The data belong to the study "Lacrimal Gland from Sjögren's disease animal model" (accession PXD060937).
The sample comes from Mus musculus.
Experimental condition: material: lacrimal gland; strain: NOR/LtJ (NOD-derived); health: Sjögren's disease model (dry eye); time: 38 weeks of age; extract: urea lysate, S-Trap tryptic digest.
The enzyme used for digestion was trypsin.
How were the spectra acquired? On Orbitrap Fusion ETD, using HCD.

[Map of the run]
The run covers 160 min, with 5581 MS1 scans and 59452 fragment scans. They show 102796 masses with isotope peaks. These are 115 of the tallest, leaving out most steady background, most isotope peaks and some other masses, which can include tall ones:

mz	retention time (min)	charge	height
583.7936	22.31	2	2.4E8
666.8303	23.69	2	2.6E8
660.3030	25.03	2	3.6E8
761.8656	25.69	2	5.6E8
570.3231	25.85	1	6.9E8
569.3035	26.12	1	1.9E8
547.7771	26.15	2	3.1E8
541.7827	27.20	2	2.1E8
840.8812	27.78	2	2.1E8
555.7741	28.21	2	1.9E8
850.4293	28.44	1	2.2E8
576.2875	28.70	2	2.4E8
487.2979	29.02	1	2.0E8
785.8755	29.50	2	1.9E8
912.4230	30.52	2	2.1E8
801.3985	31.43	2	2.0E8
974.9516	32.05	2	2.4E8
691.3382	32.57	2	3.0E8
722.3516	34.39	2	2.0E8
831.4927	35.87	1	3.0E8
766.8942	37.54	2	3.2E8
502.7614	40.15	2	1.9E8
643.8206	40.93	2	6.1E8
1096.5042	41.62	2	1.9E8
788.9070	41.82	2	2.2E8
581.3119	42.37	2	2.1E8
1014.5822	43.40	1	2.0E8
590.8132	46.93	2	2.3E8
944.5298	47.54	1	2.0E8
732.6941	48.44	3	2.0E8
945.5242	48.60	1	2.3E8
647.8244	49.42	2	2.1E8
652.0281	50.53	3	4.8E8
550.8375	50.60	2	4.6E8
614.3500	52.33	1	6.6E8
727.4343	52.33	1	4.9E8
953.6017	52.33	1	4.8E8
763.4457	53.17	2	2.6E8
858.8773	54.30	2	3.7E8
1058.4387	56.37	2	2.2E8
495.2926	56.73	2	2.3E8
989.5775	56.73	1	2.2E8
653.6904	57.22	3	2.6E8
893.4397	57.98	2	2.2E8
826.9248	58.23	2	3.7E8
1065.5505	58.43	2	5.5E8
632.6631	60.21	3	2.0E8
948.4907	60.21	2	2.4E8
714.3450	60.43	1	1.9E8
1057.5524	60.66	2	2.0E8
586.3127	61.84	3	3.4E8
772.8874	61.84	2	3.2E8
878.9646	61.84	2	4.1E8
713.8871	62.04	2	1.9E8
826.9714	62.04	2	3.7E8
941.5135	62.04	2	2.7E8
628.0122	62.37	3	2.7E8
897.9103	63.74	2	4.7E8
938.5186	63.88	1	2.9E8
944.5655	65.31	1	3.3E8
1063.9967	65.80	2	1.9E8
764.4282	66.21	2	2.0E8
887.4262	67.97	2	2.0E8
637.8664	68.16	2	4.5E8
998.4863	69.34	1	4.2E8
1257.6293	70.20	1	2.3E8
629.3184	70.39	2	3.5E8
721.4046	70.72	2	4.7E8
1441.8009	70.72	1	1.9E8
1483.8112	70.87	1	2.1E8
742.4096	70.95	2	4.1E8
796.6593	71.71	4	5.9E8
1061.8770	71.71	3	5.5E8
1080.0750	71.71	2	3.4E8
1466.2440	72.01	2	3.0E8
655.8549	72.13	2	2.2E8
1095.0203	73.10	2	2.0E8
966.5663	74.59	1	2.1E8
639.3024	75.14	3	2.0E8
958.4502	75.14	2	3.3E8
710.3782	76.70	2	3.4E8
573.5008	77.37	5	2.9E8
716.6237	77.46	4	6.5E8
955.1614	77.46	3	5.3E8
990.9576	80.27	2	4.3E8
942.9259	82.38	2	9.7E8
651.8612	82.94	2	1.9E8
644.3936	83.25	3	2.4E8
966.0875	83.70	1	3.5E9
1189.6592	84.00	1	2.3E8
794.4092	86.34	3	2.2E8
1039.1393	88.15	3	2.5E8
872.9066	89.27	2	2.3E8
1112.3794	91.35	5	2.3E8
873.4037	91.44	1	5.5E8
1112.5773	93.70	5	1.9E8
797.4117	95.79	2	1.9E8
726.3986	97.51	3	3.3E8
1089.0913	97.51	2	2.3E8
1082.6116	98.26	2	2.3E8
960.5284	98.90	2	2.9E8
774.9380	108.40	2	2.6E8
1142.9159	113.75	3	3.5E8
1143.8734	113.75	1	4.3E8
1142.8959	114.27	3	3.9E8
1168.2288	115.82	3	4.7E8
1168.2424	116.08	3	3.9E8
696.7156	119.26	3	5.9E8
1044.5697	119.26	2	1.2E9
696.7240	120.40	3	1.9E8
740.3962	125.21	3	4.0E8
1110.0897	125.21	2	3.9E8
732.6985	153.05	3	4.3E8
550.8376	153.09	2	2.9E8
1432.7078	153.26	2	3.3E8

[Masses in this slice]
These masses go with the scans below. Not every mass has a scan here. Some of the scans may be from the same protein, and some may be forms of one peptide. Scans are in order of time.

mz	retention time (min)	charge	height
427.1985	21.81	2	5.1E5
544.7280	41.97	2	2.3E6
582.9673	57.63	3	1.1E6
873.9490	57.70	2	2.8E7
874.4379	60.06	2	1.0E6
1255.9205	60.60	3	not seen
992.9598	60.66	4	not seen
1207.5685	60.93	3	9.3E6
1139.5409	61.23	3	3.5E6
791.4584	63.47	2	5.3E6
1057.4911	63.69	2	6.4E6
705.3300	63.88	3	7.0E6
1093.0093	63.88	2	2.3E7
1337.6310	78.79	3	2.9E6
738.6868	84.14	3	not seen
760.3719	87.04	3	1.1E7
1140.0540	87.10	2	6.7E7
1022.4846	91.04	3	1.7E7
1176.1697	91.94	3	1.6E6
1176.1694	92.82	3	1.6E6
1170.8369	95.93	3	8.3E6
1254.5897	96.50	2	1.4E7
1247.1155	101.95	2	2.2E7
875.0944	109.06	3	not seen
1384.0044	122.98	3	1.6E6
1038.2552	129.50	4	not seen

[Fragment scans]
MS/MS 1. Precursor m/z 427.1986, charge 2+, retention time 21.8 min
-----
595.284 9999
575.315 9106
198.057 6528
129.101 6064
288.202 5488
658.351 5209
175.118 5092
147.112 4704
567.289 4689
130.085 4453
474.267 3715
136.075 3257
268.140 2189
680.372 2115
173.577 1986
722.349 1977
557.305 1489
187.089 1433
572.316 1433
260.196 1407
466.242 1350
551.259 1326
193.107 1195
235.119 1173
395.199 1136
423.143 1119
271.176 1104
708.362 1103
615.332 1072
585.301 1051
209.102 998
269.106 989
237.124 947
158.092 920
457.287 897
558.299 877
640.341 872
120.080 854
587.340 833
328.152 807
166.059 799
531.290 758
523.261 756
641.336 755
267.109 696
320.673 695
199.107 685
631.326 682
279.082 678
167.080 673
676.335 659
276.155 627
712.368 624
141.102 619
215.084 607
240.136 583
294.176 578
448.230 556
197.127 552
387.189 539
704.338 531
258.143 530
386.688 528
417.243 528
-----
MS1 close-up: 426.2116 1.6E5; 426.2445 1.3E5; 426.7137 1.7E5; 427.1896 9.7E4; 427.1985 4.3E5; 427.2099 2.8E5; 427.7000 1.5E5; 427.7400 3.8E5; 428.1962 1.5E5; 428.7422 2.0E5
Assigned peaks:
y1-NH3: 158.092
y1: 175.118
b2-CH4SO: 215.084
y2-NH3: 271.176
b2: 279.082
y2: 288.202
precursor-CH4SO 2+: 395.199
y3: 417.243
y4: 474.267
y5-H2O: 557.305
y5: 575.315
y6-CH4SO: 658.351
y6-H2O: 704.338
y6: 722.349
Likeliest peptide: MM(ox)TGELR
How sure: confident
Competing matches: none
Protein: Lactoperoxidase (Lpo, Q5SW46)

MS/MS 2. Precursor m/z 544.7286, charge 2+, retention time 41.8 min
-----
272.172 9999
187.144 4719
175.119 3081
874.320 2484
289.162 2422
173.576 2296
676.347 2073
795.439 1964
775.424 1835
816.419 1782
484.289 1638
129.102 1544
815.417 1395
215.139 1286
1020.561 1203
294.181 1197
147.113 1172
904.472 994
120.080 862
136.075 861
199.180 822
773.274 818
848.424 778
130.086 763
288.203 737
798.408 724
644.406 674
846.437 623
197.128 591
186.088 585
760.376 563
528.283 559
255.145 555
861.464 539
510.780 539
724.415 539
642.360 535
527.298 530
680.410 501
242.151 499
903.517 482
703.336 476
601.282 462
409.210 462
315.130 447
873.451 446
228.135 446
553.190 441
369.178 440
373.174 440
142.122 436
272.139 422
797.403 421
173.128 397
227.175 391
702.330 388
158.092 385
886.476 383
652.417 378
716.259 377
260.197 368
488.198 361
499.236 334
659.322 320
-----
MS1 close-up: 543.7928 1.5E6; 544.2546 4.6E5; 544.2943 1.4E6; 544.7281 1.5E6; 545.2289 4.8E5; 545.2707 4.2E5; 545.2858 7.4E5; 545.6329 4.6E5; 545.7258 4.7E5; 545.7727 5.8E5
Assigned peaks:
imm. Y: 136.075
y1-NH3: 158.092
y1: 175.119
a2: 187.144
b2-H2O: 197.128
b2: 215.139
y2-NH3: 272.139
y2: 289.162
y4: 553.190
y5: 716.259
y6: 773.274
y7: 874.320
Likeliest peptide: TITGYC(mmts)N(deam)NR
How sure: confident
Competing matches: none
Protein: Lactoperoxidase (Lpo, Q5SW46)

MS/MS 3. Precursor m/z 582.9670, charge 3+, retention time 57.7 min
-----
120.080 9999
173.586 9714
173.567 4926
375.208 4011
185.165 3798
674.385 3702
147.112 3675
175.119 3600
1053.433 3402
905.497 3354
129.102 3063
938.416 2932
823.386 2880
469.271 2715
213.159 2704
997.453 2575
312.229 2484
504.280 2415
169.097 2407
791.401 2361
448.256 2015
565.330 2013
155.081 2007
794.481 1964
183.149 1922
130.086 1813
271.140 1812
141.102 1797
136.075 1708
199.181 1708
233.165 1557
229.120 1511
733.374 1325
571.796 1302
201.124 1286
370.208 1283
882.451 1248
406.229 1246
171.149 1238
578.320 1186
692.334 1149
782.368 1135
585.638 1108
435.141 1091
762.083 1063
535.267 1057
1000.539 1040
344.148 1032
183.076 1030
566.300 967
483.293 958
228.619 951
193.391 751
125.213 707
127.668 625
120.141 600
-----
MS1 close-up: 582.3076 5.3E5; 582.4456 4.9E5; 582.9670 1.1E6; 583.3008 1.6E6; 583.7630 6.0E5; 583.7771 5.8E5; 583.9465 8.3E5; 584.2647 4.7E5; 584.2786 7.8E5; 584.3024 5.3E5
Assigned peaks:
y1-H2O: 129.102
y1-NH3: 130.086
y1: 147.112
a2: 185.165
b2: 213.159
b3: 312.229
y4: 406.229
b6-NH3: 565.330
y7: 782.368
y9: 997.453
Likeliest peptide: VIVVGNPANTNC(mmts)LTASK
How sure: probable
Competing matches: none
Protein: Malate dehydrogenase, cytoplasmic (Mdh1, P14152)
Probable second peptide in the scan: LDDC(mmts)GLTEVR, 2+, precursor 583.76. Ions: y1 175.119, b2 229.120, b3 344.148, y4 504.280, y6 674.385, y9 1053.433

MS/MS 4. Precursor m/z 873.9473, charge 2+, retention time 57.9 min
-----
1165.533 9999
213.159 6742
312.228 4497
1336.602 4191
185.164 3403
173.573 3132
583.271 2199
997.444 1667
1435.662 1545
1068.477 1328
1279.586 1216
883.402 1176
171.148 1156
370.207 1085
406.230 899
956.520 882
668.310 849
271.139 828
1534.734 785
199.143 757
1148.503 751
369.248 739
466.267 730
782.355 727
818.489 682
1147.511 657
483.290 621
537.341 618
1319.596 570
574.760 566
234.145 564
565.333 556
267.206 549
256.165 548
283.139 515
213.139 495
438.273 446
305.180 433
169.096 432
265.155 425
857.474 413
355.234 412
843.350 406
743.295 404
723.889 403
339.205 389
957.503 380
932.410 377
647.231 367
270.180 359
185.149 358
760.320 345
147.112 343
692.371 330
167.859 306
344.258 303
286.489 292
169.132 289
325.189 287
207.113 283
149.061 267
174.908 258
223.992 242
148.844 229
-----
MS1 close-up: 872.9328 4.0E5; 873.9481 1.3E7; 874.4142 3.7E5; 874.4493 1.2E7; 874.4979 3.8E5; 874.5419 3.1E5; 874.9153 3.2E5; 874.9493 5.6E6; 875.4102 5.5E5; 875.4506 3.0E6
Same neutral mass as scan 3, at another charge and at about the same time. Shared peaks include that scan's b2, b3, y1, y4, y7 and y9.
Assigned peaks:
y1: 147.112
int PA: 169.096
int VV-CO: 171.148
a2: 185.164
int VV: 199.143
b2: 213.159
y2: 234.145
int VVG: 256.165
int VGN: 271.139
int NPA: 283.139
y3: 305.180
b3: 312.228
int IVVG: 369.248
int VVGN: 370.207
y4: 406.230
b6-NH3: 565.333
y11-NH3 2+: 574.760
y11 2+: 583.271
int PANTNC(mmts): 647.231
y6: 668.310
y7: 782.355
y8: 883.402
y9: 997.444
y10: 1068.477
y11-H2O: 1147.511
y11-NH3: 1148.503
y11: 1165.533
y12: 1279.586
y13: 1336.602
y14: 1435.662
y15: 1534.734
Likeliest peptide: VIVVGNPANTNC(mmts)LTASK
How sure: confident
Competing matches: none
Protein: Malate dehydrogenase, cytoplasmic (Mdh1, P14152)

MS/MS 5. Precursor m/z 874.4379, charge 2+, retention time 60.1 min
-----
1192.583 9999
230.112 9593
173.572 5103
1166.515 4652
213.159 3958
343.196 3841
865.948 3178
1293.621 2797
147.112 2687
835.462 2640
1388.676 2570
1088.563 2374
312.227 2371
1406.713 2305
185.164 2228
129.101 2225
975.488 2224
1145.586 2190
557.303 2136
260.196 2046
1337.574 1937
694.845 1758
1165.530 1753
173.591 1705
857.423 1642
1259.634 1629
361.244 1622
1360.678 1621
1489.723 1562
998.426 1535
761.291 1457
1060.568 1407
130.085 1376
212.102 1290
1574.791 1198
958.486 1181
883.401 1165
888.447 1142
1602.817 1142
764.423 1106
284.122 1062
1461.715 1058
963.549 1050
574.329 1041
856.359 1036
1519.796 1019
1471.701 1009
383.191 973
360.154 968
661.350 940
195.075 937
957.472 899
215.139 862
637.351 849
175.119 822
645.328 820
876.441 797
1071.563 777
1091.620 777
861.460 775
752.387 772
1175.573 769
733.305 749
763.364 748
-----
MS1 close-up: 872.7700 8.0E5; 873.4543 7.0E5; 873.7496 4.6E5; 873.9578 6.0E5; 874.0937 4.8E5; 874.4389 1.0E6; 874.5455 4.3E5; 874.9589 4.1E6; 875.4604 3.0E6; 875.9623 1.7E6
Compared with scan 4, the neutral mass is about 0.98 Da heavier. The peaks in common include that scan's b2, b3, y1 and y8. Moved by the same mass: that scan's y9 to 998.426, y11 to 1166.515, y13 to 1337.574.
Assigned peaks:
y1-H2O: 129.101
y1-NH3: 130.085
y1: 147.112
a2: 185.164
b2: 213.159
b3: 312.227
y8: 883.401
y9: 998.426
y11: 1166.515
y13: 1337.574
Likeliest peptide: VIVVGNPAN(deam)TNC(mmts)LTASK
How sure: probable
Competing matches: none
Protein: Malate dehydrogenase, cytoplasmic (Mdh1, P14152)

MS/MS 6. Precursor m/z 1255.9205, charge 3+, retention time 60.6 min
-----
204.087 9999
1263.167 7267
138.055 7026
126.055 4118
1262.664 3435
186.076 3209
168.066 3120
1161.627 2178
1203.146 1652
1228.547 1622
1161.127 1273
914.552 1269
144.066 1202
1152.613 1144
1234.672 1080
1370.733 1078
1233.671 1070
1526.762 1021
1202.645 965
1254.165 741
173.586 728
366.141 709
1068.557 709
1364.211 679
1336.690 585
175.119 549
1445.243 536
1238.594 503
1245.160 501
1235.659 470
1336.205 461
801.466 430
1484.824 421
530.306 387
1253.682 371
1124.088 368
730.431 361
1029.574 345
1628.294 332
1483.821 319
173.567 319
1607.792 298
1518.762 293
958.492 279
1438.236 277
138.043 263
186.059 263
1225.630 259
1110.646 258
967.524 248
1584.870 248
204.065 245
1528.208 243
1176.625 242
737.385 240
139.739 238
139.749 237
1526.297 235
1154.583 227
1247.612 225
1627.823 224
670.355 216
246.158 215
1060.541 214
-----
Assigned peaks:
ox HexNAc fragment: 138.055
ox HexNAc fragment: 144.066
ox HexNAc-2H2O: 168.066
y1: 175.119
ox HexNAc-H2O: 186.076
ox HexNAc: 204.087
ox HexHexNAc: 366.141
y4: 530.306
y6: 730.431
b6: 737.385
y7: 801.466
y8: 914.552
y17-NH3 2+: 958.492
y9: 1029.574
Y0 2+: 1161.127
Y0 2+ isotope: 1161.627
y11: 1233.671
y11 isotope: 1234.672
Y1 2+: 1262.664
Y1 2+ isotope: 1263.167
Y2 2+: 1364.211
y12: 1370.733
Y3 2+: 1445.243
y13: 1483.821
y13 isotope: 1484.824
y14: 1584.870
Likeliest peptide: LFQPN(HexNAc4Hex3Fuc1)HTIHGFDLASINIQR
How sure: probable
Competing matches: none
Protein: Lactoperoxidase (Lpo, Q5SW46)

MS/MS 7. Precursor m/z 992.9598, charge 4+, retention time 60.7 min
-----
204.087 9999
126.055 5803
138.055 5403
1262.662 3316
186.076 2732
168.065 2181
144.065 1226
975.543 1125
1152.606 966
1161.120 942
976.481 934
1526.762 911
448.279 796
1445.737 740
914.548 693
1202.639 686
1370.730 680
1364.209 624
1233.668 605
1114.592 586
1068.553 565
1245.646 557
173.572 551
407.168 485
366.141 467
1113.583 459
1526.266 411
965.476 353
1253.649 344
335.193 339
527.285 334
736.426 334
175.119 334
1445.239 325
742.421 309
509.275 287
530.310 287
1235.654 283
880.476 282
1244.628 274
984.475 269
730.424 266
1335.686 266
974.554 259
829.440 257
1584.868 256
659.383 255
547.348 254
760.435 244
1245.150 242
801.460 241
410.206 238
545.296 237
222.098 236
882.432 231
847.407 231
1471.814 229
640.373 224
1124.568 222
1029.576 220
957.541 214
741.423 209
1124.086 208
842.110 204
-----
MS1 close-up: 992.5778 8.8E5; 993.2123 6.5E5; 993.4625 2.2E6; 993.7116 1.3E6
Assigned peaks:
ox HexNAc fragment: 138.055
ox HexNAc fragment: 144.065
ox HexNAc-2H2O: 168.065
y1: 175.119
ox HexNAc-H2O: 186.076
ox HexNAc: 204.087
ox HexHexNAc: 366.141
y4: 530.310
y6: 730.424
y7: 801.460
Y1 3+: 842.110
y8: 914.548
y9: 1029.576
Y0 2+: 1161.120
y11: 1233.668
Y1 2+: 1262.662
Y1+Fuc 2+: 1335.686
Y2 2+: 1364.209
y12: 1370.730
Y3 2+: 1445.239
Y3 2+ isotope: 1445.737
Y4 2+: 1526.266
Y4 2+ isotope: 1526.762
y14: 1584.868
Likeliest peptide: LFQPNHTIHGFDLASINIQR with an N-glycan of about 1648 Da, composition not settled
How sure: probable
Competing matches: none
Protein: Lactoperoxidase (Lpo, Q5SW46)

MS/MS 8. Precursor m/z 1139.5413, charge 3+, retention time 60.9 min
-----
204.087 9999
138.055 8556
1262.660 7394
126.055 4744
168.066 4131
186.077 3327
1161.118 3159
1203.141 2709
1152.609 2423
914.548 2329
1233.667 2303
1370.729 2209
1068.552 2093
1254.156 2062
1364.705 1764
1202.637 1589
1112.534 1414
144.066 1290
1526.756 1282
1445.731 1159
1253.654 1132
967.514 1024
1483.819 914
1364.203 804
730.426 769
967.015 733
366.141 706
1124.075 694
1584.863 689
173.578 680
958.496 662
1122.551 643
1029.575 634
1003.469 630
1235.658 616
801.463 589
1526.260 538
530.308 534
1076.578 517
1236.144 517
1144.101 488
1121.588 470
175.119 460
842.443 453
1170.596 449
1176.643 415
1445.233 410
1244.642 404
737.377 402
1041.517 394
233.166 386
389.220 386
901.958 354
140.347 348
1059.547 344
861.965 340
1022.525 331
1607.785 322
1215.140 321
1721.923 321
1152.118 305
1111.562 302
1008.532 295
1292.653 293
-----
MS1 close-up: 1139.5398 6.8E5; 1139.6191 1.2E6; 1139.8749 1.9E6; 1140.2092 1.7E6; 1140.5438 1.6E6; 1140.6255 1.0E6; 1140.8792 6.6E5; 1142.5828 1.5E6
Assigned peaks:
ox HexNAc fragment: 138.055
ox HexNAc fragment: 144.066
ox HexNAc-2H2O: 168.066
y1: 175.119
ox HexNAc-H2O: 186.077
ox HexNAc: 204.087
a2: 233.166
ox HexHexNAc: 366.141
b3: 389.220
y4: 530.308
y6: 730.426
b6: 737.377
y7: 801.463
y8: 914.548
y17-NH3 2+: 958.496
y17 2+: 967.015
y17 2+ isotope: 967.514
y18-NH3 2+: 1022.525
y9: 1029.575
Y0 2+: 1161.118
y10: 1176.643
y11: 1233.667
Y1 2+: 1262.660
b11: 1292.653
Y2 2+: 1364.203
Y2 2+ isotope: 1364.705
y12: 1370.729
Y3 2+: 1445.233
Y3 2+ isotope: 1445.731
y13: 1483.819
Y4 2+: 1526.260
Y4 2+ isotope: 1526.756
y14: 1584.863
y15: 1721.923
Likeliest peptide: LFQPN(HexNAc3Hex3)HTIHGFDLASINIQR
How sure: probable
Competing matches: none
Protein: Lactoperoxidase (Lpo, Q5SW46)

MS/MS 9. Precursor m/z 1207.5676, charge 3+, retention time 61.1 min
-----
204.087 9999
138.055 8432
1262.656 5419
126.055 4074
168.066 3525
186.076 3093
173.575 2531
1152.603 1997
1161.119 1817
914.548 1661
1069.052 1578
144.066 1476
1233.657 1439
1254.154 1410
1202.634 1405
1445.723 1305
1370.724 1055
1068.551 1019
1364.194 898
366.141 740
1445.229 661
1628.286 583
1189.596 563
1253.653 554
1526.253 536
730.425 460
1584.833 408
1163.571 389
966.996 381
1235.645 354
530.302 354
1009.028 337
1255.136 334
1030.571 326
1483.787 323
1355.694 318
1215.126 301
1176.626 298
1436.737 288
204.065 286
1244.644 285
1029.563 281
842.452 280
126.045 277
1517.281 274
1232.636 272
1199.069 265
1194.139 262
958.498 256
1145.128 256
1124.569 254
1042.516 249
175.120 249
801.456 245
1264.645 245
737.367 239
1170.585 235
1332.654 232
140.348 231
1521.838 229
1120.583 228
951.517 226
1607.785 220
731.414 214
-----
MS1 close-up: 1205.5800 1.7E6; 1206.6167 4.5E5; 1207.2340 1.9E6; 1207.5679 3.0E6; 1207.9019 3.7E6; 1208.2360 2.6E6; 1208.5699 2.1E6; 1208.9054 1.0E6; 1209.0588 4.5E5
Assigned peaks:
ox HexNAc fragment: 138.055
ox HexNAc fragment: 144.066
ox HexNAc-2H2O: 168.066
y1: 175.120
ox HexNAc-H2O: 186.076
ox HexNAc: 204.087
ox HexHexNAc: 366.141
y4: 530.302
y6: 730.425
b6: 737.367
y7: 801.456
y8: 914.548
b8: 951.517
y17-NH3 2+: 958.498
y17 2+: 966.996
y9: 1029.563
y9 isotope: 1030.571
Y0 2+: 1161.119
y10: 1176.626
y11: 1233.657
Y1 2+: 1262.656
Y2 2+: 1364.194
y12: 1370.724
Y3 2+: 1445.229
Y3 2+ isotope: 1445.723
y13: 1483.787
Y4 2+: 1526.253
y14: 1584.833
Likeliest peptide: LFQPN(HexNAc4Hex3)HTIHGFDLASINIQR as its M+1 isotope
How sure: probable
Competing matches: none
Protein: Lactoperoxidase (Lpo, Q5SW46)

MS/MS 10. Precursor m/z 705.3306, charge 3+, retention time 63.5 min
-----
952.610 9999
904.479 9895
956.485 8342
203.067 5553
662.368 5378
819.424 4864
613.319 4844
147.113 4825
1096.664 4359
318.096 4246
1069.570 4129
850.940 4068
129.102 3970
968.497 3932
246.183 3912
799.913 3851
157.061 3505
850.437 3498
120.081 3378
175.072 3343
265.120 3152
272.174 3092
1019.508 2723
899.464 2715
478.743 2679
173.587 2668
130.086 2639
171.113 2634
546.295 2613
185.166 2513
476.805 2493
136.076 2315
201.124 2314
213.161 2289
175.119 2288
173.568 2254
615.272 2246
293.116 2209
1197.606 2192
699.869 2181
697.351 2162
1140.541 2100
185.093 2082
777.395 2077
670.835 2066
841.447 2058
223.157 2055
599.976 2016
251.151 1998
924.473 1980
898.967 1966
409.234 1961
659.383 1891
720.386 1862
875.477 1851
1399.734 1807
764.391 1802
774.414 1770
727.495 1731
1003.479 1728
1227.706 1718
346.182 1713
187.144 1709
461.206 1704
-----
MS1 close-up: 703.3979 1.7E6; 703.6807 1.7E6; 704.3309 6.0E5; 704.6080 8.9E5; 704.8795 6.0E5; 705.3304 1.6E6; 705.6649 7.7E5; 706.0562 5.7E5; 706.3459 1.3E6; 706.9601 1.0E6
Assigned peaks:
y1-NH3: 130.086
y1: 147.113
a2: 175.072
b2: 203.067
y2: 246.183
b3: 318.096
y8 2+: 478.743
int PTAETD: 615.272
y12 2+: 699.869
y13 2+: 764.391
y14 2+: 799.913
y7: 819.424
y15 2+: 850.437
y15 2+ isotope: 850.940
y16 2+: 898.967
y16 2+ isotope: 899.464
y8: 956.485
y9: 1069.570
b11-H2O: 1140.541
Likeliest peptide: SDDPTAETDIIHDTVEEVK
How sure: confident
Competing matches: none
Protein: Lactoperoxidase (Lpo, Q5SW46)

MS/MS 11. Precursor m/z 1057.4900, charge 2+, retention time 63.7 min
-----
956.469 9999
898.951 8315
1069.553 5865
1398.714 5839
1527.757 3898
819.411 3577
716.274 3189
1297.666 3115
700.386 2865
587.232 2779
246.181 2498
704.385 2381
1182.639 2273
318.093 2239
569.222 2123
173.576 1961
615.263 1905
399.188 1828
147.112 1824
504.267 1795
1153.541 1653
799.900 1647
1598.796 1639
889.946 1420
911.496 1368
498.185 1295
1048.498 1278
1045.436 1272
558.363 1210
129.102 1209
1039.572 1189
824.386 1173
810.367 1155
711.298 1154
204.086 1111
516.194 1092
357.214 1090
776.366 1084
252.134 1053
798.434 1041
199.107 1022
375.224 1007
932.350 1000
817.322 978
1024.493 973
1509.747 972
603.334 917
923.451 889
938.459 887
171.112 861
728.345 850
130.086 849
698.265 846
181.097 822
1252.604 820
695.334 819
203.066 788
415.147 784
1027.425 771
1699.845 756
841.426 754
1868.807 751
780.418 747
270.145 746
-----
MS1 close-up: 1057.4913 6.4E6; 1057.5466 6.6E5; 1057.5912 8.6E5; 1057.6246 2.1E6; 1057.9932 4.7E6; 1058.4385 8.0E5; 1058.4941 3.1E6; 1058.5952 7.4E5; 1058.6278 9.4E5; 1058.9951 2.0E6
Same neutral mass as scan 10, in a different charge state and at about the same time. Shared peaks include scan 10's b3, y1, y2, y7, y8, y9, y14 2+ and y16 2+.
Assigned peaks:
y1-H2O: 129.102
y1-NH3: 130.086
y1: 147.112
int PT-CO: 171.112
int PT-H2O: 181.097
int PT: 199.107
b2: 203.066
y2: 246.181
int PTA-H2O: 252.134
int PTA: 270.145
b3: 318.093
y3-H2O: 357.214
y3: 375.224
int PTAE: 399.188
b4: 415.147
b5-H2O: 498.185
y4: 504.267
b5: 516.194
b6-H2O: 569.222
b6: 587.232
y5: 603.334
int PTAETD: 615.263
b7-H2O: 698.265
y6: 704.385
b7: 716.274
y14 2+: 799.900
b8: 817.322
y7: 819.411
y15-H2O 2+: 841.426
y16-H2O 2+: 889.946
y16 2+: 898.951
b9: 932.350
y8-H2O: 938.459
y8: 956.469
b10-H2O: 1027.425
b10: 1045.436
precursor-H2O 2+: 1048.498
y9: 1069.553
y10: 1182.639
y11: 1297.666
y12: 1398.714
y13-H2O: 1509.747
y13: 1527.757
y14: 1598.796
y15: 1699.845
b17: 1868.807
Likeliest peptide: SDDPTAETDIIHDTVEEVK
How sure: confident
Competing matches: none
Protein: Lactoperoxidase (Lpo, Q5SW46)

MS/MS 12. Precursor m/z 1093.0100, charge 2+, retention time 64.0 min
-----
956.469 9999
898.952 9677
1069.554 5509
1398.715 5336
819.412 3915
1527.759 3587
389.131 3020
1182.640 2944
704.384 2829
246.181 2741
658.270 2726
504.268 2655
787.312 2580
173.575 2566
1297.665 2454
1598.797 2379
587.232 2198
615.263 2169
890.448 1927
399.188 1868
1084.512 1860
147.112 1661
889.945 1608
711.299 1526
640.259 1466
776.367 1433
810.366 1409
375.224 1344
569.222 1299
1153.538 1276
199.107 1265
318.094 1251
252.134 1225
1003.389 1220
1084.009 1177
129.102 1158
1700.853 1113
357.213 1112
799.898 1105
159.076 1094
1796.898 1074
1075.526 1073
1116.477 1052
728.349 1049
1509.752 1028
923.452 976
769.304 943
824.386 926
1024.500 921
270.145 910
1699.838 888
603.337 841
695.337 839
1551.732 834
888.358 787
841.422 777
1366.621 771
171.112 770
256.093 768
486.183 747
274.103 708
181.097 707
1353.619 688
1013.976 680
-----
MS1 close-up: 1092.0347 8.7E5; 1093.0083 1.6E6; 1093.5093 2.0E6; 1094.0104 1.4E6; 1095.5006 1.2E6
Compared with scan 10, this peptide measures about 71.04 Da heavier. The two peak together, so the shorter may have broken off the longer in the ion source. Recurring here: that scan's y1, y2, y7, y8, y9, y14 2+ and y16 2+. Shifted by that mass: that scan's b2 to 274.103 (b3 here), b3 to 389.131 (b4 here).
Assigned peaks:
y1-H2O: 129.102
y1: 147.112
b2: 159.076
int PT-CO: 171.112
int PT-H2O: 181.097
int PT: 199.107
y2: 246.181
int PTA-H2O: 252.134
b3-H2O: 256.093
int PTA: 270.145
b3: 274.103
int SDD: 318.094
y3-H2O: 357.213
y3: 375.224
b4: 389.131
int PTAE: 399.188
b5: 486.183
y4: 504.268
b6-H2O: 569.222
b6: 587.232
y5: 603.337
int PTAETD: 615.263
b7-H2O: 640.259
b7: 658.270
y6: 704.384
b8-H2O: 769.304
b8: 787.312
y14 2+: 799.898
y7: 819.412
y15-H2O 2+: 841.422
b9: 888.358
y16-H2O 2+: 889.945
y16-H2O 2+ isotope: 890.448
y16 2+: 898.952
y8: 956.469
b10: 1003.389
y18 2+: 1013.976
y9: 1069.554
precursor-H2O 2+: 1084.009
precursor-H2O 2+ isotope: 1084.512
b11: 1116.477
y10: 1182.640
y11: 1297.665
b13: 1366.621
y12: 1398.715
y13-H2O: 1509.752
y13: 1527.759
y14: 1598.797
y15: 1699.838
y15 isotope: 1700.853
y16: 1796.898
Likeliest peptide: ASDDPTAETDIIHDTVEEVK
How sure: confident
Competing matches: none
Protein: Lactoperoxidase (Lpo, Q5SW46)

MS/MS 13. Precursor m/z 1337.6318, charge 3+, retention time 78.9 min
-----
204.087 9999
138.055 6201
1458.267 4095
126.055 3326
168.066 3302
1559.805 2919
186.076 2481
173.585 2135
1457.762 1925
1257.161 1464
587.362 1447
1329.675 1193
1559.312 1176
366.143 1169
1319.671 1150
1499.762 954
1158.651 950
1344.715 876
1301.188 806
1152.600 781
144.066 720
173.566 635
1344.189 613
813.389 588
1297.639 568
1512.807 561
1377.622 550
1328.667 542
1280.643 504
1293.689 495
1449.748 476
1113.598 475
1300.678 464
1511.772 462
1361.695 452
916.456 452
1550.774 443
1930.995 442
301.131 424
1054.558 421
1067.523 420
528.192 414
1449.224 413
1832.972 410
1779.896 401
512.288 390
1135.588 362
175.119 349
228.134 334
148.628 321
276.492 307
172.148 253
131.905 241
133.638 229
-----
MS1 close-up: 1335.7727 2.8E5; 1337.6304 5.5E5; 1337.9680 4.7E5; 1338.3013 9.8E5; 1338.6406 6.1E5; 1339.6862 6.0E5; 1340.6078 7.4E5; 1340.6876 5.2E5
Assigned peaks:
ox HexNAc fragment: 138.055
ox HexNAc fragment: 144.066
ox HexNAc-2H2O: 168.066
ox HexNAc-H2O: 186.076
ox HexNAc: 204.087
b2: 228.134
ox HexHexNAc: 366.143
ox Hex2HexNAc: 528.192
y5: 587.362
y16 2+: 916.456
y10: 1158.651
y23 2+: 1257.161
y24 2+: 1300.678
y24 2+ isotope: 1301.188
y25 2+: 1344.189
Y0 2+: 1457.762
Y0 2+ isotope: 1458.267
Y1 2+: 1559.312
Y1 2+ isotope: 1559.805
y17: 1930.995
Likeliest peptide: N(HexNAc3Hex3)LSSPLGLMAVNEEVSDNGRPFPPFVK as its M+1 isotope
How sure: probable
Competing matches: none
Protein: Lactoperoxidase (Lpo, Q5SW46)

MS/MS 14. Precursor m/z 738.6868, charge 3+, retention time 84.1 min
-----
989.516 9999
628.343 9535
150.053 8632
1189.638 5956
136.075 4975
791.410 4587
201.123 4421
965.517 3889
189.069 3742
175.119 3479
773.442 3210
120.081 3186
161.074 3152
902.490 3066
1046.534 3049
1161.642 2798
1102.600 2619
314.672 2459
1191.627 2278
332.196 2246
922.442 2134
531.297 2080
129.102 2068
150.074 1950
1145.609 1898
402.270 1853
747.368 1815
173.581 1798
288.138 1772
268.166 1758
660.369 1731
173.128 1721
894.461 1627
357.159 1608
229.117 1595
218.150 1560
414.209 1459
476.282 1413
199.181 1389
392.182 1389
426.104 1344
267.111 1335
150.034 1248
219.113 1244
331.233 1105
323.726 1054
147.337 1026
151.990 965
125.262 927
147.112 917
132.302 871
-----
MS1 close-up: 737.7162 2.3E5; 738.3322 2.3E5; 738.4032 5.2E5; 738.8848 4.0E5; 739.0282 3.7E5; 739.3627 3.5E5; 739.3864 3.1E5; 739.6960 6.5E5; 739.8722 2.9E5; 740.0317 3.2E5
Assigned peaks: nothing assigned
Likeliest peptide: unassigned

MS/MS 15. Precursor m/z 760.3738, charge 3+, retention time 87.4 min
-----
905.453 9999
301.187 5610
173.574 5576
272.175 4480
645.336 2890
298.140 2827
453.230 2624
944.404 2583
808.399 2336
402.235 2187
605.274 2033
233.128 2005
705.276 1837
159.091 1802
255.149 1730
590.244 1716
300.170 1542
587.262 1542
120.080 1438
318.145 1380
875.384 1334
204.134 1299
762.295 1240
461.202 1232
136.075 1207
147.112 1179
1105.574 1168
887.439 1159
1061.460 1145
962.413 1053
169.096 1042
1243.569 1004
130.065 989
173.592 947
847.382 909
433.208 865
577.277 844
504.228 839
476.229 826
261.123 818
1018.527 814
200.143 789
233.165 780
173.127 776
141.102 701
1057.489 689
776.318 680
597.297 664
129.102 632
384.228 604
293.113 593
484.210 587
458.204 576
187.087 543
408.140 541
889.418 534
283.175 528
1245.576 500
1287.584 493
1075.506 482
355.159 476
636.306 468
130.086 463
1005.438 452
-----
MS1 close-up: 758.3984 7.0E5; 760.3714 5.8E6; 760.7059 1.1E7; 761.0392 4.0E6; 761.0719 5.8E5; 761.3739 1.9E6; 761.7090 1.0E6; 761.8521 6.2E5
Assigned peaks:
y1-H2O: 129.102
y1-NH3: 130.086
imm. Y: 136.075
int PA-CO: 141.102
y1: 147.112
imm. W: 159.091
int PA: 169.096
y2: 204.134
int PY-CO: 233.128
int PY: 261.123
a2: 272.175
y3-H2O: 283.175
int EY: 293.113
int PAE: 298.140
b2: 300.170
y3: 301.187
int PYG: 318.145
y4-H2O: 384.228
y4: 402.235
int YED: 408.140
y8 2+: 453.230
int PAEY: 461.202
int PAEYE: 590.244
b5: 597.297
int PYGWT: 605.274
y6: 645.336
int PAEYED: 705.276
y7: 808.399
y8-H2O: 887.439
b7: 889.418
y8: 905.453
y9: 1018.527
b9: 1061.460
y10: 1105.574
b11-H2O: 1243.569
Likeliest peptide: WLPAEYEDGLSLPYGWTPGK
How sure: confident
Competing matches: none
Protein: Lactoperoxidase (Lpo, Q5SW46)

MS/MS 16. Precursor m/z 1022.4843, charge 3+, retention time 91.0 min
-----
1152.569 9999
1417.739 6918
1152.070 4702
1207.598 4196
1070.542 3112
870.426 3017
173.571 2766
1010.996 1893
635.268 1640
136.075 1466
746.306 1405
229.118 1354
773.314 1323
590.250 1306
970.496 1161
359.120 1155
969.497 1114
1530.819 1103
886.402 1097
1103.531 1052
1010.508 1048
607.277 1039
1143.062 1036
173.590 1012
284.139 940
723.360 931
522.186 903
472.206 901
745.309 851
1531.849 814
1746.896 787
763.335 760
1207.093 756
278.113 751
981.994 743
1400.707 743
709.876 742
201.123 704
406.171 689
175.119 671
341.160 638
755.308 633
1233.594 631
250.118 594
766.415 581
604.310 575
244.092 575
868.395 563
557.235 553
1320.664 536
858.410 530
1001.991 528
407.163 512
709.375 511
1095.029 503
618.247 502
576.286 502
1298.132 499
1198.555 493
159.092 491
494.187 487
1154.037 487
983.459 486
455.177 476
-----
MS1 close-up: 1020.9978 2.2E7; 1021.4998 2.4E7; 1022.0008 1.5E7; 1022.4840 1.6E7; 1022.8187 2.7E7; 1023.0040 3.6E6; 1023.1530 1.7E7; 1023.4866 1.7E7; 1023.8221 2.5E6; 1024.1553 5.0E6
Assigned peaks:
imm. Y: 136.075
imm. W: 159.092
y1: 175.119
a2: 201.123
b2: 229.118
int EN: 244.092
int NY-CO: 250.118
int NY: 278.113
int PW: 284.139
int PWG: 341.160
int DEN: 359.120
int NYQ: 406.171
b4-NH3: 455.177
b4: 472.206
int DENY: 522.186
int PWGSE: 557.235
y4: 576.286
y9 2+: 604.310
a5: 607.277
b5-NH3: 618.247
b5: 635.268
y11 2+: 709.375
y11 2+ isotope: 709.876
y5: 723.360
b6-H2O: 745.309
b6-NH3: 746.306
b6: 763.335
y6: 870.426
y7: 969.497
y7 isotope: 970.496
y16 2+: 981.994
y17-NH3 2+: 1001.991
y17 2+: 1010.508
y8: 1070.542
y18-NH3 2+: 1095.029
y18 2+: 1103.531
y19-H2O 2+: 1143.062
y19 2+: 1152.070
y19 2+ isotope: 1152.569
y20-H2O 2+: 1207.093
y9: 1207.598
y10: 1320.664
y11-NH3: 1400.707
y11: 1417.739
y12: 1530.819
y14: 1746.896
Likeliest peptide: LDENYQPWGSESELPLHTVFFNTWR
How sure: confident
Competing matches: none
Protein: Lactoperoxidase (Lpo, Q5SW46)

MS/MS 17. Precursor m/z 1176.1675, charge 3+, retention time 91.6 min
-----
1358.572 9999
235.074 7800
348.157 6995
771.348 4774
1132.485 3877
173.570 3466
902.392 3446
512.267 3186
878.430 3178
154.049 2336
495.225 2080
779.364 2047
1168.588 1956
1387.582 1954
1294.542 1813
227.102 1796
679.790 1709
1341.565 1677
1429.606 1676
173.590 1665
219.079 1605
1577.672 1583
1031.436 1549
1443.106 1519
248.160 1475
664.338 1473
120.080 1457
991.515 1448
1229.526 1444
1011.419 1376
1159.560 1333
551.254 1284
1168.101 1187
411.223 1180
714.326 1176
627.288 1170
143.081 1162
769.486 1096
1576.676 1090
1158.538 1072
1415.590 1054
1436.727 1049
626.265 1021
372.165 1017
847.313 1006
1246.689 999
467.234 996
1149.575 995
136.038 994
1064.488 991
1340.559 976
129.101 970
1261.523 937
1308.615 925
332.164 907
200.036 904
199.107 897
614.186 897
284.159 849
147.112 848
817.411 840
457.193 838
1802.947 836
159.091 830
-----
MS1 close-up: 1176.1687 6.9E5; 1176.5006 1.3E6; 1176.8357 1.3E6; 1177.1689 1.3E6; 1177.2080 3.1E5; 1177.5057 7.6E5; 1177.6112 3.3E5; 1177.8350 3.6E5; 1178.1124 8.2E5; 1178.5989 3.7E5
Assigned peaks:
imm. F: 120.080
y1-H2O: 129.101
y1: 147.112
imm. W: 159.091
int PE-CO: 199.107
int PE: 227.102
b2: 235.074
y2: 248.160
b3-CH4SO: 284.159
b3: 348.157
int QWG: 372.165
y3: 411.223
int PETE: 457.193
a4: 467.234
b4: 495.225
y4: 512.267
b5: 626.265
y12 2+: 679.790
y6: 714.326
y7: 771.348
y8: 902.392
y9: 1031.436
y10: 1132.485
y11: 1261.523
y12-H2O: 1340.559
y12: 1358.572
y13: 1429.606
y14: 1576.676
y14 isotope: 1577.672
Likeliest peptide: SM(ox)LFMQWGQIVDHDMDFAPETEMGSDTYTK
How sure: confident
Competing matches: none
Protein: Lactoperoxidase (Lpo, Q5SW46)

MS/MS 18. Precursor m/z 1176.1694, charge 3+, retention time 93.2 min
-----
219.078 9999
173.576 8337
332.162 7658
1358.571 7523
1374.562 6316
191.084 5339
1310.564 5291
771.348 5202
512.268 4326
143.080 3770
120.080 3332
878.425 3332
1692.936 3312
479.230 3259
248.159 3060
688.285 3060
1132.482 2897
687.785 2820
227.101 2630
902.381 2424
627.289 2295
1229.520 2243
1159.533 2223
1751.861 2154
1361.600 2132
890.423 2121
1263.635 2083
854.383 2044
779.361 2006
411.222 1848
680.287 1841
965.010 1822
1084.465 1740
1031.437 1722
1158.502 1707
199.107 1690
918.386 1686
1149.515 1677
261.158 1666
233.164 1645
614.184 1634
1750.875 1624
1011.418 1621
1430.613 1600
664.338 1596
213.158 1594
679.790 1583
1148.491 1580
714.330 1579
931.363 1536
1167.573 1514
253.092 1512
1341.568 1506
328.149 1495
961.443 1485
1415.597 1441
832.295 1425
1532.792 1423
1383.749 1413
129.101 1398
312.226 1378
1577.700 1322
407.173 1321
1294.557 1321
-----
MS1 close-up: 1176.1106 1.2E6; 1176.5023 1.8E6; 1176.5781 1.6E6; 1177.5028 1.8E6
The same precursor as scan 17, but 2 min later. A modification may sit on another residue here, which would move the fragments between the two sites. Recurring here: that scan's y4, y6, y7, y8, y9, y10, y12 and y12 2+.
Assigned peaks:
imm. F: 120.080
y1-H2O: 129.101
a2: 191.084
b2: 219.078
y2: 248.159
int PET: 328.149
b3: 332.162
int FMQ: 407.173
y3: 411.222
b4: 479.230
y4: 512.268
y5: 627.289
y12 2+: 679.790
y12 2+ isotope: 680.287
y6: 714.330
y7: 771.348
y8: 902.381
b15 2+: 918.386
y9: 1031.437
y10: 1132.482
y12: 1358.571
Likeliest peptide: SMLFMQWGQIVDHDM(ox)DFAPETEMGSDTYTK
How sure: possible
Competing matches: SMLFM(ox)QWGQIVDHDMDFAPETEMGSDTYTK [unlikely]
Protein: Lactoperoxidase (Lpo, Q5SW46)

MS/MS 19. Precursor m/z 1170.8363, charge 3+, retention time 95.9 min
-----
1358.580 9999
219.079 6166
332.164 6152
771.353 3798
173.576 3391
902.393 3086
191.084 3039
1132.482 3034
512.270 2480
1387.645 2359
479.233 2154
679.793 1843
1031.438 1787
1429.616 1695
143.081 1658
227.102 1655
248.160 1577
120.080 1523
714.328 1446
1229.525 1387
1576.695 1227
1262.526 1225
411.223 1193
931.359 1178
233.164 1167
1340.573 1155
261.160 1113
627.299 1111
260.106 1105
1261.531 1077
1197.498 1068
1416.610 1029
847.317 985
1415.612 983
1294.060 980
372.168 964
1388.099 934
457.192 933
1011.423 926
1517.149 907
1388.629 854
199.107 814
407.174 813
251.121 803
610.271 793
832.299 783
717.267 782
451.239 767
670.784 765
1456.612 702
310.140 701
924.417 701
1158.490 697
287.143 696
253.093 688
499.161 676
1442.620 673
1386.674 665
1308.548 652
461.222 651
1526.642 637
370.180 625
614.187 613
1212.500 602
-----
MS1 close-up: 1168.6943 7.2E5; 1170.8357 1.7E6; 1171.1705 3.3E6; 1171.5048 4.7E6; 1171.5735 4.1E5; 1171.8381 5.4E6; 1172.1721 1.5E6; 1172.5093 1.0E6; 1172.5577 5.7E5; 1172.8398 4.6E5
Relative to scan 17, this peptide measures about 15.99 Da lighter. Shared peaks include scan 17's y8, y9, y10, y11, y12, y12 2+, y13 and y14. Shifted by that mass: that scan's b2 to 219.079, b3 to 332.164, b4 to 479.233, b5 to 610.271.
Assigned peaks:
imm. F: 120.080
a2: 191.084
int PE-CO: 199.107
b2: 219.079
int PE: 227.102
int LF-CO: 233.164
y2: 248.160
int DH: 253.093
int MQ: 260.106
int LF: 261.160
b3: 332.164
int QWG: 372.168
int FMQ: 407.174
y3: 411.223
a4: 451.239
int PETE: 457.192
b4-H2O: 461.222
b4: 479.233
int DHDM: 499.161
y4: 512.270
b5: 610.271
y5: 627.299
y12-H2O 2+: 670.784
y12 2+: 679.793
y6: 714.328
y7: 771.353
y8: 902.393
b7: 924.417
y9: 1031.438
y10: 1132.482
y11: 1261.531
y11 isotope: 1262.526
y23 2+: 1294.060
y12-H2O: 1340.573
y12: 1358.580
y13: 1429.616
b25 2+: 1442.620
y14: 1576.695
Likeliest peptide: SMLFMQWGQIVDHDMDFAPETEMGSDTYTK
How sure: confident
Competing matches: none
Protein: Lactoperoxidase (Lpo, Q5SW46)

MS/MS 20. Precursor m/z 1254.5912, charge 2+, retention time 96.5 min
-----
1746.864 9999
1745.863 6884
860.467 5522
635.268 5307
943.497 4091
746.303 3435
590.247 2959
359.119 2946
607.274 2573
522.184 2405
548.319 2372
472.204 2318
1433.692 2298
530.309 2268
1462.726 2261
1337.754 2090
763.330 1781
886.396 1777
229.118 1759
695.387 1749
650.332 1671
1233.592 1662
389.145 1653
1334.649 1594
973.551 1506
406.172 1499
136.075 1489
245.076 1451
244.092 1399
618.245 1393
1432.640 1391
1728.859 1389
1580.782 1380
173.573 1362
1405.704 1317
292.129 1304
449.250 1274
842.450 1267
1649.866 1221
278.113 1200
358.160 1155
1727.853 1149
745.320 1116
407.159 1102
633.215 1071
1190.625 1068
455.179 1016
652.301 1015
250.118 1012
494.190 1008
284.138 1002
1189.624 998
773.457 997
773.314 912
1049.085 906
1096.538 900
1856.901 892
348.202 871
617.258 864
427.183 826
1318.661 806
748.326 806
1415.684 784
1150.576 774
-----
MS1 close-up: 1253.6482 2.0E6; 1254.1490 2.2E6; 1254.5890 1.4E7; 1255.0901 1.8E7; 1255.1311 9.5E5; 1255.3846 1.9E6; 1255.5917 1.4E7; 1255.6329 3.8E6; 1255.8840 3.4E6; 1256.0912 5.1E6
Relative to scan 16, the neutral mass is about 557.26 Da lighter. Shared peaks include that scan's b2, b4, b5 and b6. Shifted by that mass: scan 16's y9 to 650.332 (y5 here), y11 to 860.467 (y7 here), y12 to 973.551 (y8 here), y14 to 1189.624 (y10 here).
Assigned peaks:
imm. Y: 136.075
b2: 229.118
int PLH: 348.202
b3: 358.160
int DEN: 359.119
int ENY-H2O: 389.145
int NYQ: 406.172
int ENY: 407.159
int PLHT: 449.250
b4-NH3: 455.179
b4: 472.204
int DENY: 522.184
int PLHTV: 548.319
a5: 607.274
b5-H2O: 617.258
b5-NH3: 618.245
b5: 635.268
y5: 650.332
int PLHTVF: 695.387
b6-H2O: 745.320
b6-NH3: 746.303
b6: 763.330
y7-H2O: 842.450
y7: 860.467
y8: 973.551
y10: 1189.624
y10 isotope: 1190.625
y11: 1318.661
y12: 1405.704
y13: 1462.726
y15-H2O: 1727.853
y15-H2O isotope: 1728.859
y15: 1745.863
y15 isotope: 1746.864
y16-NH3: 1856.901
Likeliest peptide: LDENYQPWGSESELPLHTVFF
How sure: confident
Competing matches: none
Protein: Lactoperoxidase (Lpo, Q5SW46)

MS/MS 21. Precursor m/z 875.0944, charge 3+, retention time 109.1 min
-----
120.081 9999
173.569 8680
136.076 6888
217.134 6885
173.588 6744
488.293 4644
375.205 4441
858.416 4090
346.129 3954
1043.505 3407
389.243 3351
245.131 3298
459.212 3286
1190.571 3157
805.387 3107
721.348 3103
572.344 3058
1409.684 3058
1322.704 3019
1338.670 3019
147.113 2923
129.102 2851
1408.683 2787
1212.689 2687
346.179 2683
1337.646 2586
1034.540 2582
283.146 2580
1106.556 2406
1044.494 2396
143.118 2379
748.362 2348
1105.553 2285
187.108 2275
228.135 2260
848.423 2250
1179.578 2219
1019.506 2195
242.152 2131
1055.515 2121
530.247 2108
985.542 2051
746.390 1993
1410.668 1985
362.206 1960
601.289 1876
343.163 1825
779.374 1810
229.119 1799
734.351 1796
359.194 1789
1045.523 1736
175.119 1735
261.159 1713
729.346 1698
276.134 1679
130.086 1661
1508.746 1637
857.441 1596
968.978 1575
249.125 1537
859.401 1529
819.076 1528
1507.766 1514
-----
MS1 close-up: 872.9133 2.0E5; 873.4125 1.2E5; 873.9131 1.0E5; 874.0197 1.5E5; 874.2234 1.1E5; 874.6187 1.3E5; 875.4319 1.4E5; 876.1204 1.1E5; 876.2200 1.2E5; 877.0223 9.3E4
Assigned peaks: nothing assigned
Likeliest peptide: no reliable match

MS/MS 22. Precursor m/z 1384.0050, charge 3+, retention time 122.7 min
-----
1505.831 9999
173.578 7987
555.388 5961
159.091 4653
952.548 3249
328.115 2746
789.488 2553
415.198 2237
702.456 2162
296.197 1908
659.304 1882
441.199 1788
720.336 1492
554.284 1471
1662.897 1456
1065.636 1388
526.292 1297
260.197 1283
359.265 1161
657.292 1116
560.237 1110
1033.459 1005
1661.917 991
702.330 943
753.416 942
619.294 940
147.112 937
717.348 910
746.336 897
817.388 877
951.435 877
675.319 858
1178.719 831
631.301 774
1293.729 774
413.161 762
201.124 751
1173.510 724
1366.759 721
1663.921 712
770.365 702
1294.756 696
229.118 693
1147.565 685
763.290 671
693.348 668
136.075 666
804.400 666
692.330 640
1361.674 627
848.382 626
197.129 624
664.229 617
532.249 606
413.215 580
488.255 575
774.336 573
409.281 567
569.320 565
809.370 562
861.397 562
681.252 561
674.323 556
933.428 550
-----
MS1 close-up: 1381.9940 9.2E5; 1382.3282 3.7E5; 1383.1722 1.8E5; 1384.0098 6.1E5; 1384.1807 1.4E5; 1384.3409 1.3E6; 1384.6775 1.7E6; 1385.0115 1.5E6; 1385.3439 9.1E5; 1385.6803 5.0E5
Assigned peaks:
imm. Y: 136.075
y1: 147.112
imm. W: 159.091
int VP: 197.129
a2: 201.124
b2: 229.118
y2: 260.197
int PVV: 296.197
int PDD: 328.115
y3: 359.265
int PVVI: 409.281
b3: 415.198
int PDDL: 441.199
int PDDLL: 554.284
y5: 555.388
int PEGEF: 560.237
int PEGEFV: 659.304
b6-H2O: 702.330
y6: 702.456
int PDDLLY: 717.348
b6: 720.336
y13 2+: 753.416
y7: 789.488
b7: 817.388
y8: 952.548
y9: 1065.636
y10: 1178.719
y13: 1505.831
y15: 1661.917
Likeliest peptide: DIWFGTPEGEFVSMGVISDGNSYGVPDDLLYSFPVVIK
How sure: probable
Competing matches: none
Protein: Malate dehydrogenase, cytoplasmic (Mdh1, P14152)

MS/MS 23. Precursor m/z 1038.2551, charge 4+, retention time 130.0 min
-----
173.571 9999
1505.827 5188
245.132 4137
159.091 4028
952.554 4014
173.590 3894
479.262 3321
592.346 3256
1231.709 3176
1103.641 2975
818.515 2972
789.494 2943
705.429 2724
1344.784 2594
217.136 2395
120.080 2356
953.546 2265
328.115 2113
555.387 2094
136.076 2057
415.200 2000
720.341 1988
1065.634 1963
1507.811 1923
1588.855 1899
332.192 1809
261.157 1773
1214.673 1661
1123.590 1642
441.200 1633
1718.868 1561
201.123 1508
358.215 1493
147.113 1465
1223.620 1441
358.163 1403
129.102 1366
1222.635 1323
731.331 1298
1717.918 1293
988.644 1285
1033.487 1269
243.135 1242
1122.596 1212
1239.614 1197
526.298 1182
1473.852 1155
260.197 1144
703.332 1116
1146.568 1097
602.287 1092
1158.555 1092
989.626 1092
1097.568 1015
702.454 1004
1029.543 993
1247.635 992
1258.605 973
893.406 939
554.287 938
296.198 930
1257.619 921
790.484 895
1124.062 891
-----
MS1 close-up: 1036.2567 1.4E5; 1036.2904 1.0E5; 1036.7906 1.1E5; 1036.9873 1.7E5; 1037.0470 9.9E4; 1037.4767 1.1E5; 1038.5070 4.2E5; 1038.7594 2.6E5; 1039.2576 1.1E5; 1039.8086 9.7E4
Same neutral mass as scan 22, in a different charge state, but 7 min later. Shared peaks include that scan's y1, y2, y5, y6, y7, y8, y9 and y13.
Assigned peaks:
imm. F: 120.080
y1-H2O: 129.102
imm. Y: 136.076
y1: 147.113
imm. W: 159.091
a2: 201.123
y2: 260.197
int PVV: 296.198
int PDD: 328.115
b3: 415.200
int PDDL: 441.200
y5: 555.387
y6: 702.454
b6: 720.341
y7: 789.494
y8: 952.554
y9: 1065.634
y13: 1505.827
Likeliest peptide: DIWFGTPEGEFVSMGVISDGNSYGVPDDLLYSFPVVIK
How sure: probable
Competing matches: none
Protein: Malate dehydrogenase, cytoplasmic (Mdh1, P14152)

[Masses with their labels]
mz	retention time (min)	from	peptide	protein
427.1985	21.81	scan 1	MM(ox)TGELR	Lpo
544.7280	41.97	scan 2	TITGYC(mmts)N(deam)NR	Lpo
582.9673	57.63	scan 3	VIVVGNPANTNC(mmts)LTASK	Mdh1
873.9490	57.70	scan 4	VIVVGNPANTNC(mmts)LTASK	Mdh1
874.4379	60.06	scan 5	VIVVGNPAN(deam)TNC(mmts)LTASK	Mdh1
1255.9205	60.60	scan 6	LFQPN(HexNAc4Hex3Fuc1)HTIHGFDLASINIQR	Lpo
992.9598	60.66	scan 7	LFQPNHTIHGFDLASINIQR carrying about 1648 Da of N-glycan of unsettled composition	Lpo
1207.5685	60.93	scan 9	LFQPN(HexNAc4Hex3)HTIHGFDLASINIQR as its M+1 isotope	Lpo
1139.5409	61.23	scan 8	LFQPN(HexNAc3Hex3)HTIHGFDLASINIQR	Lpo
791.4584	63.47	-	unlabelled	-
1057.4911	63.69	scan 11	SDDPTAETDIIHDTVEEVK	Lpo
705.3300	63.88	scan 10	SDDPTAETDIIHDTVEEVK	Lpo
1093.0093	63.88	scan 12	ASDDPTAETDIIHDTVEEVK	Lpo
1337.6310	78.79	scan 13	N(HexNAc3Hex3)LSSPLGLMAVNEEVSDNGRPFPPFVK as its M+1 isotope	Lpo
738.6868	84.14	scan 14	unlabelled	-
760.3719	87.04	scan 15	WLPAEYEDGLSLPYGWTPGK	Lpo
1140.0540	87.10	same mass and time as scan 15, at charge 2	WLPAEYEDGLSLPYGWTPGK	Lpo
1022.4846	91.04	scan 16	LDENYQPWGSESELPLHTVFFNTWR	Lpo
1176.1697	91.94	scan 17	SM(ox)LFMQWGQIVDHDMDFAPETEMGSDTYTK	Lpo
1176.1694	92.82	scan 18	SMLFMQWGQIVDHDM(ox)DFAPETEMGSDTYTK (site uncertain)	Lpo
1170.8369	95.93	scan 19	SMLFMQWGQIVDHDMDFAPETEMGSDTYTK	Lpo
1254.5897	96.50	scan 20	LDENYQPWGSESELPLHTVFF	Lpo
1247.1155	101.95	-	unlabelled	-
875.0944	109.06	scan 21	unlabelled	-
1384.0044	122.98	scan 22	DIWFGTPEGEFVSMGVISDGNSYGVPDDLLYSFPVVIK	Mdh1
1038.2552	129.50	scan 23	DIWFGTPEGEFVSMGVISDGNSYGVPDDLLYSFPVVIK	Mdh1

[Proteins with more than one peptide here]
- Scans 1, 2, 6, 7, 8, 9, 10, 11, 12, 13, 15, 16, 17, 18, 19 and 20: 10 peptides of Lactoperoxidase (Lpo, Q5SW46). These scans cover residues 23-42, 138-146, 161-180, 212-241, 320-346, 476-500, 527-533 and 536-555 of its 710 residues.
- Scans 3, 4, 5, 22 and 23: 2 peptides of Malate dehydrogenase, cytoplasmic (Mdh1, P14152). These scans cover residues 126-142 and 256-293 of its 334 residues.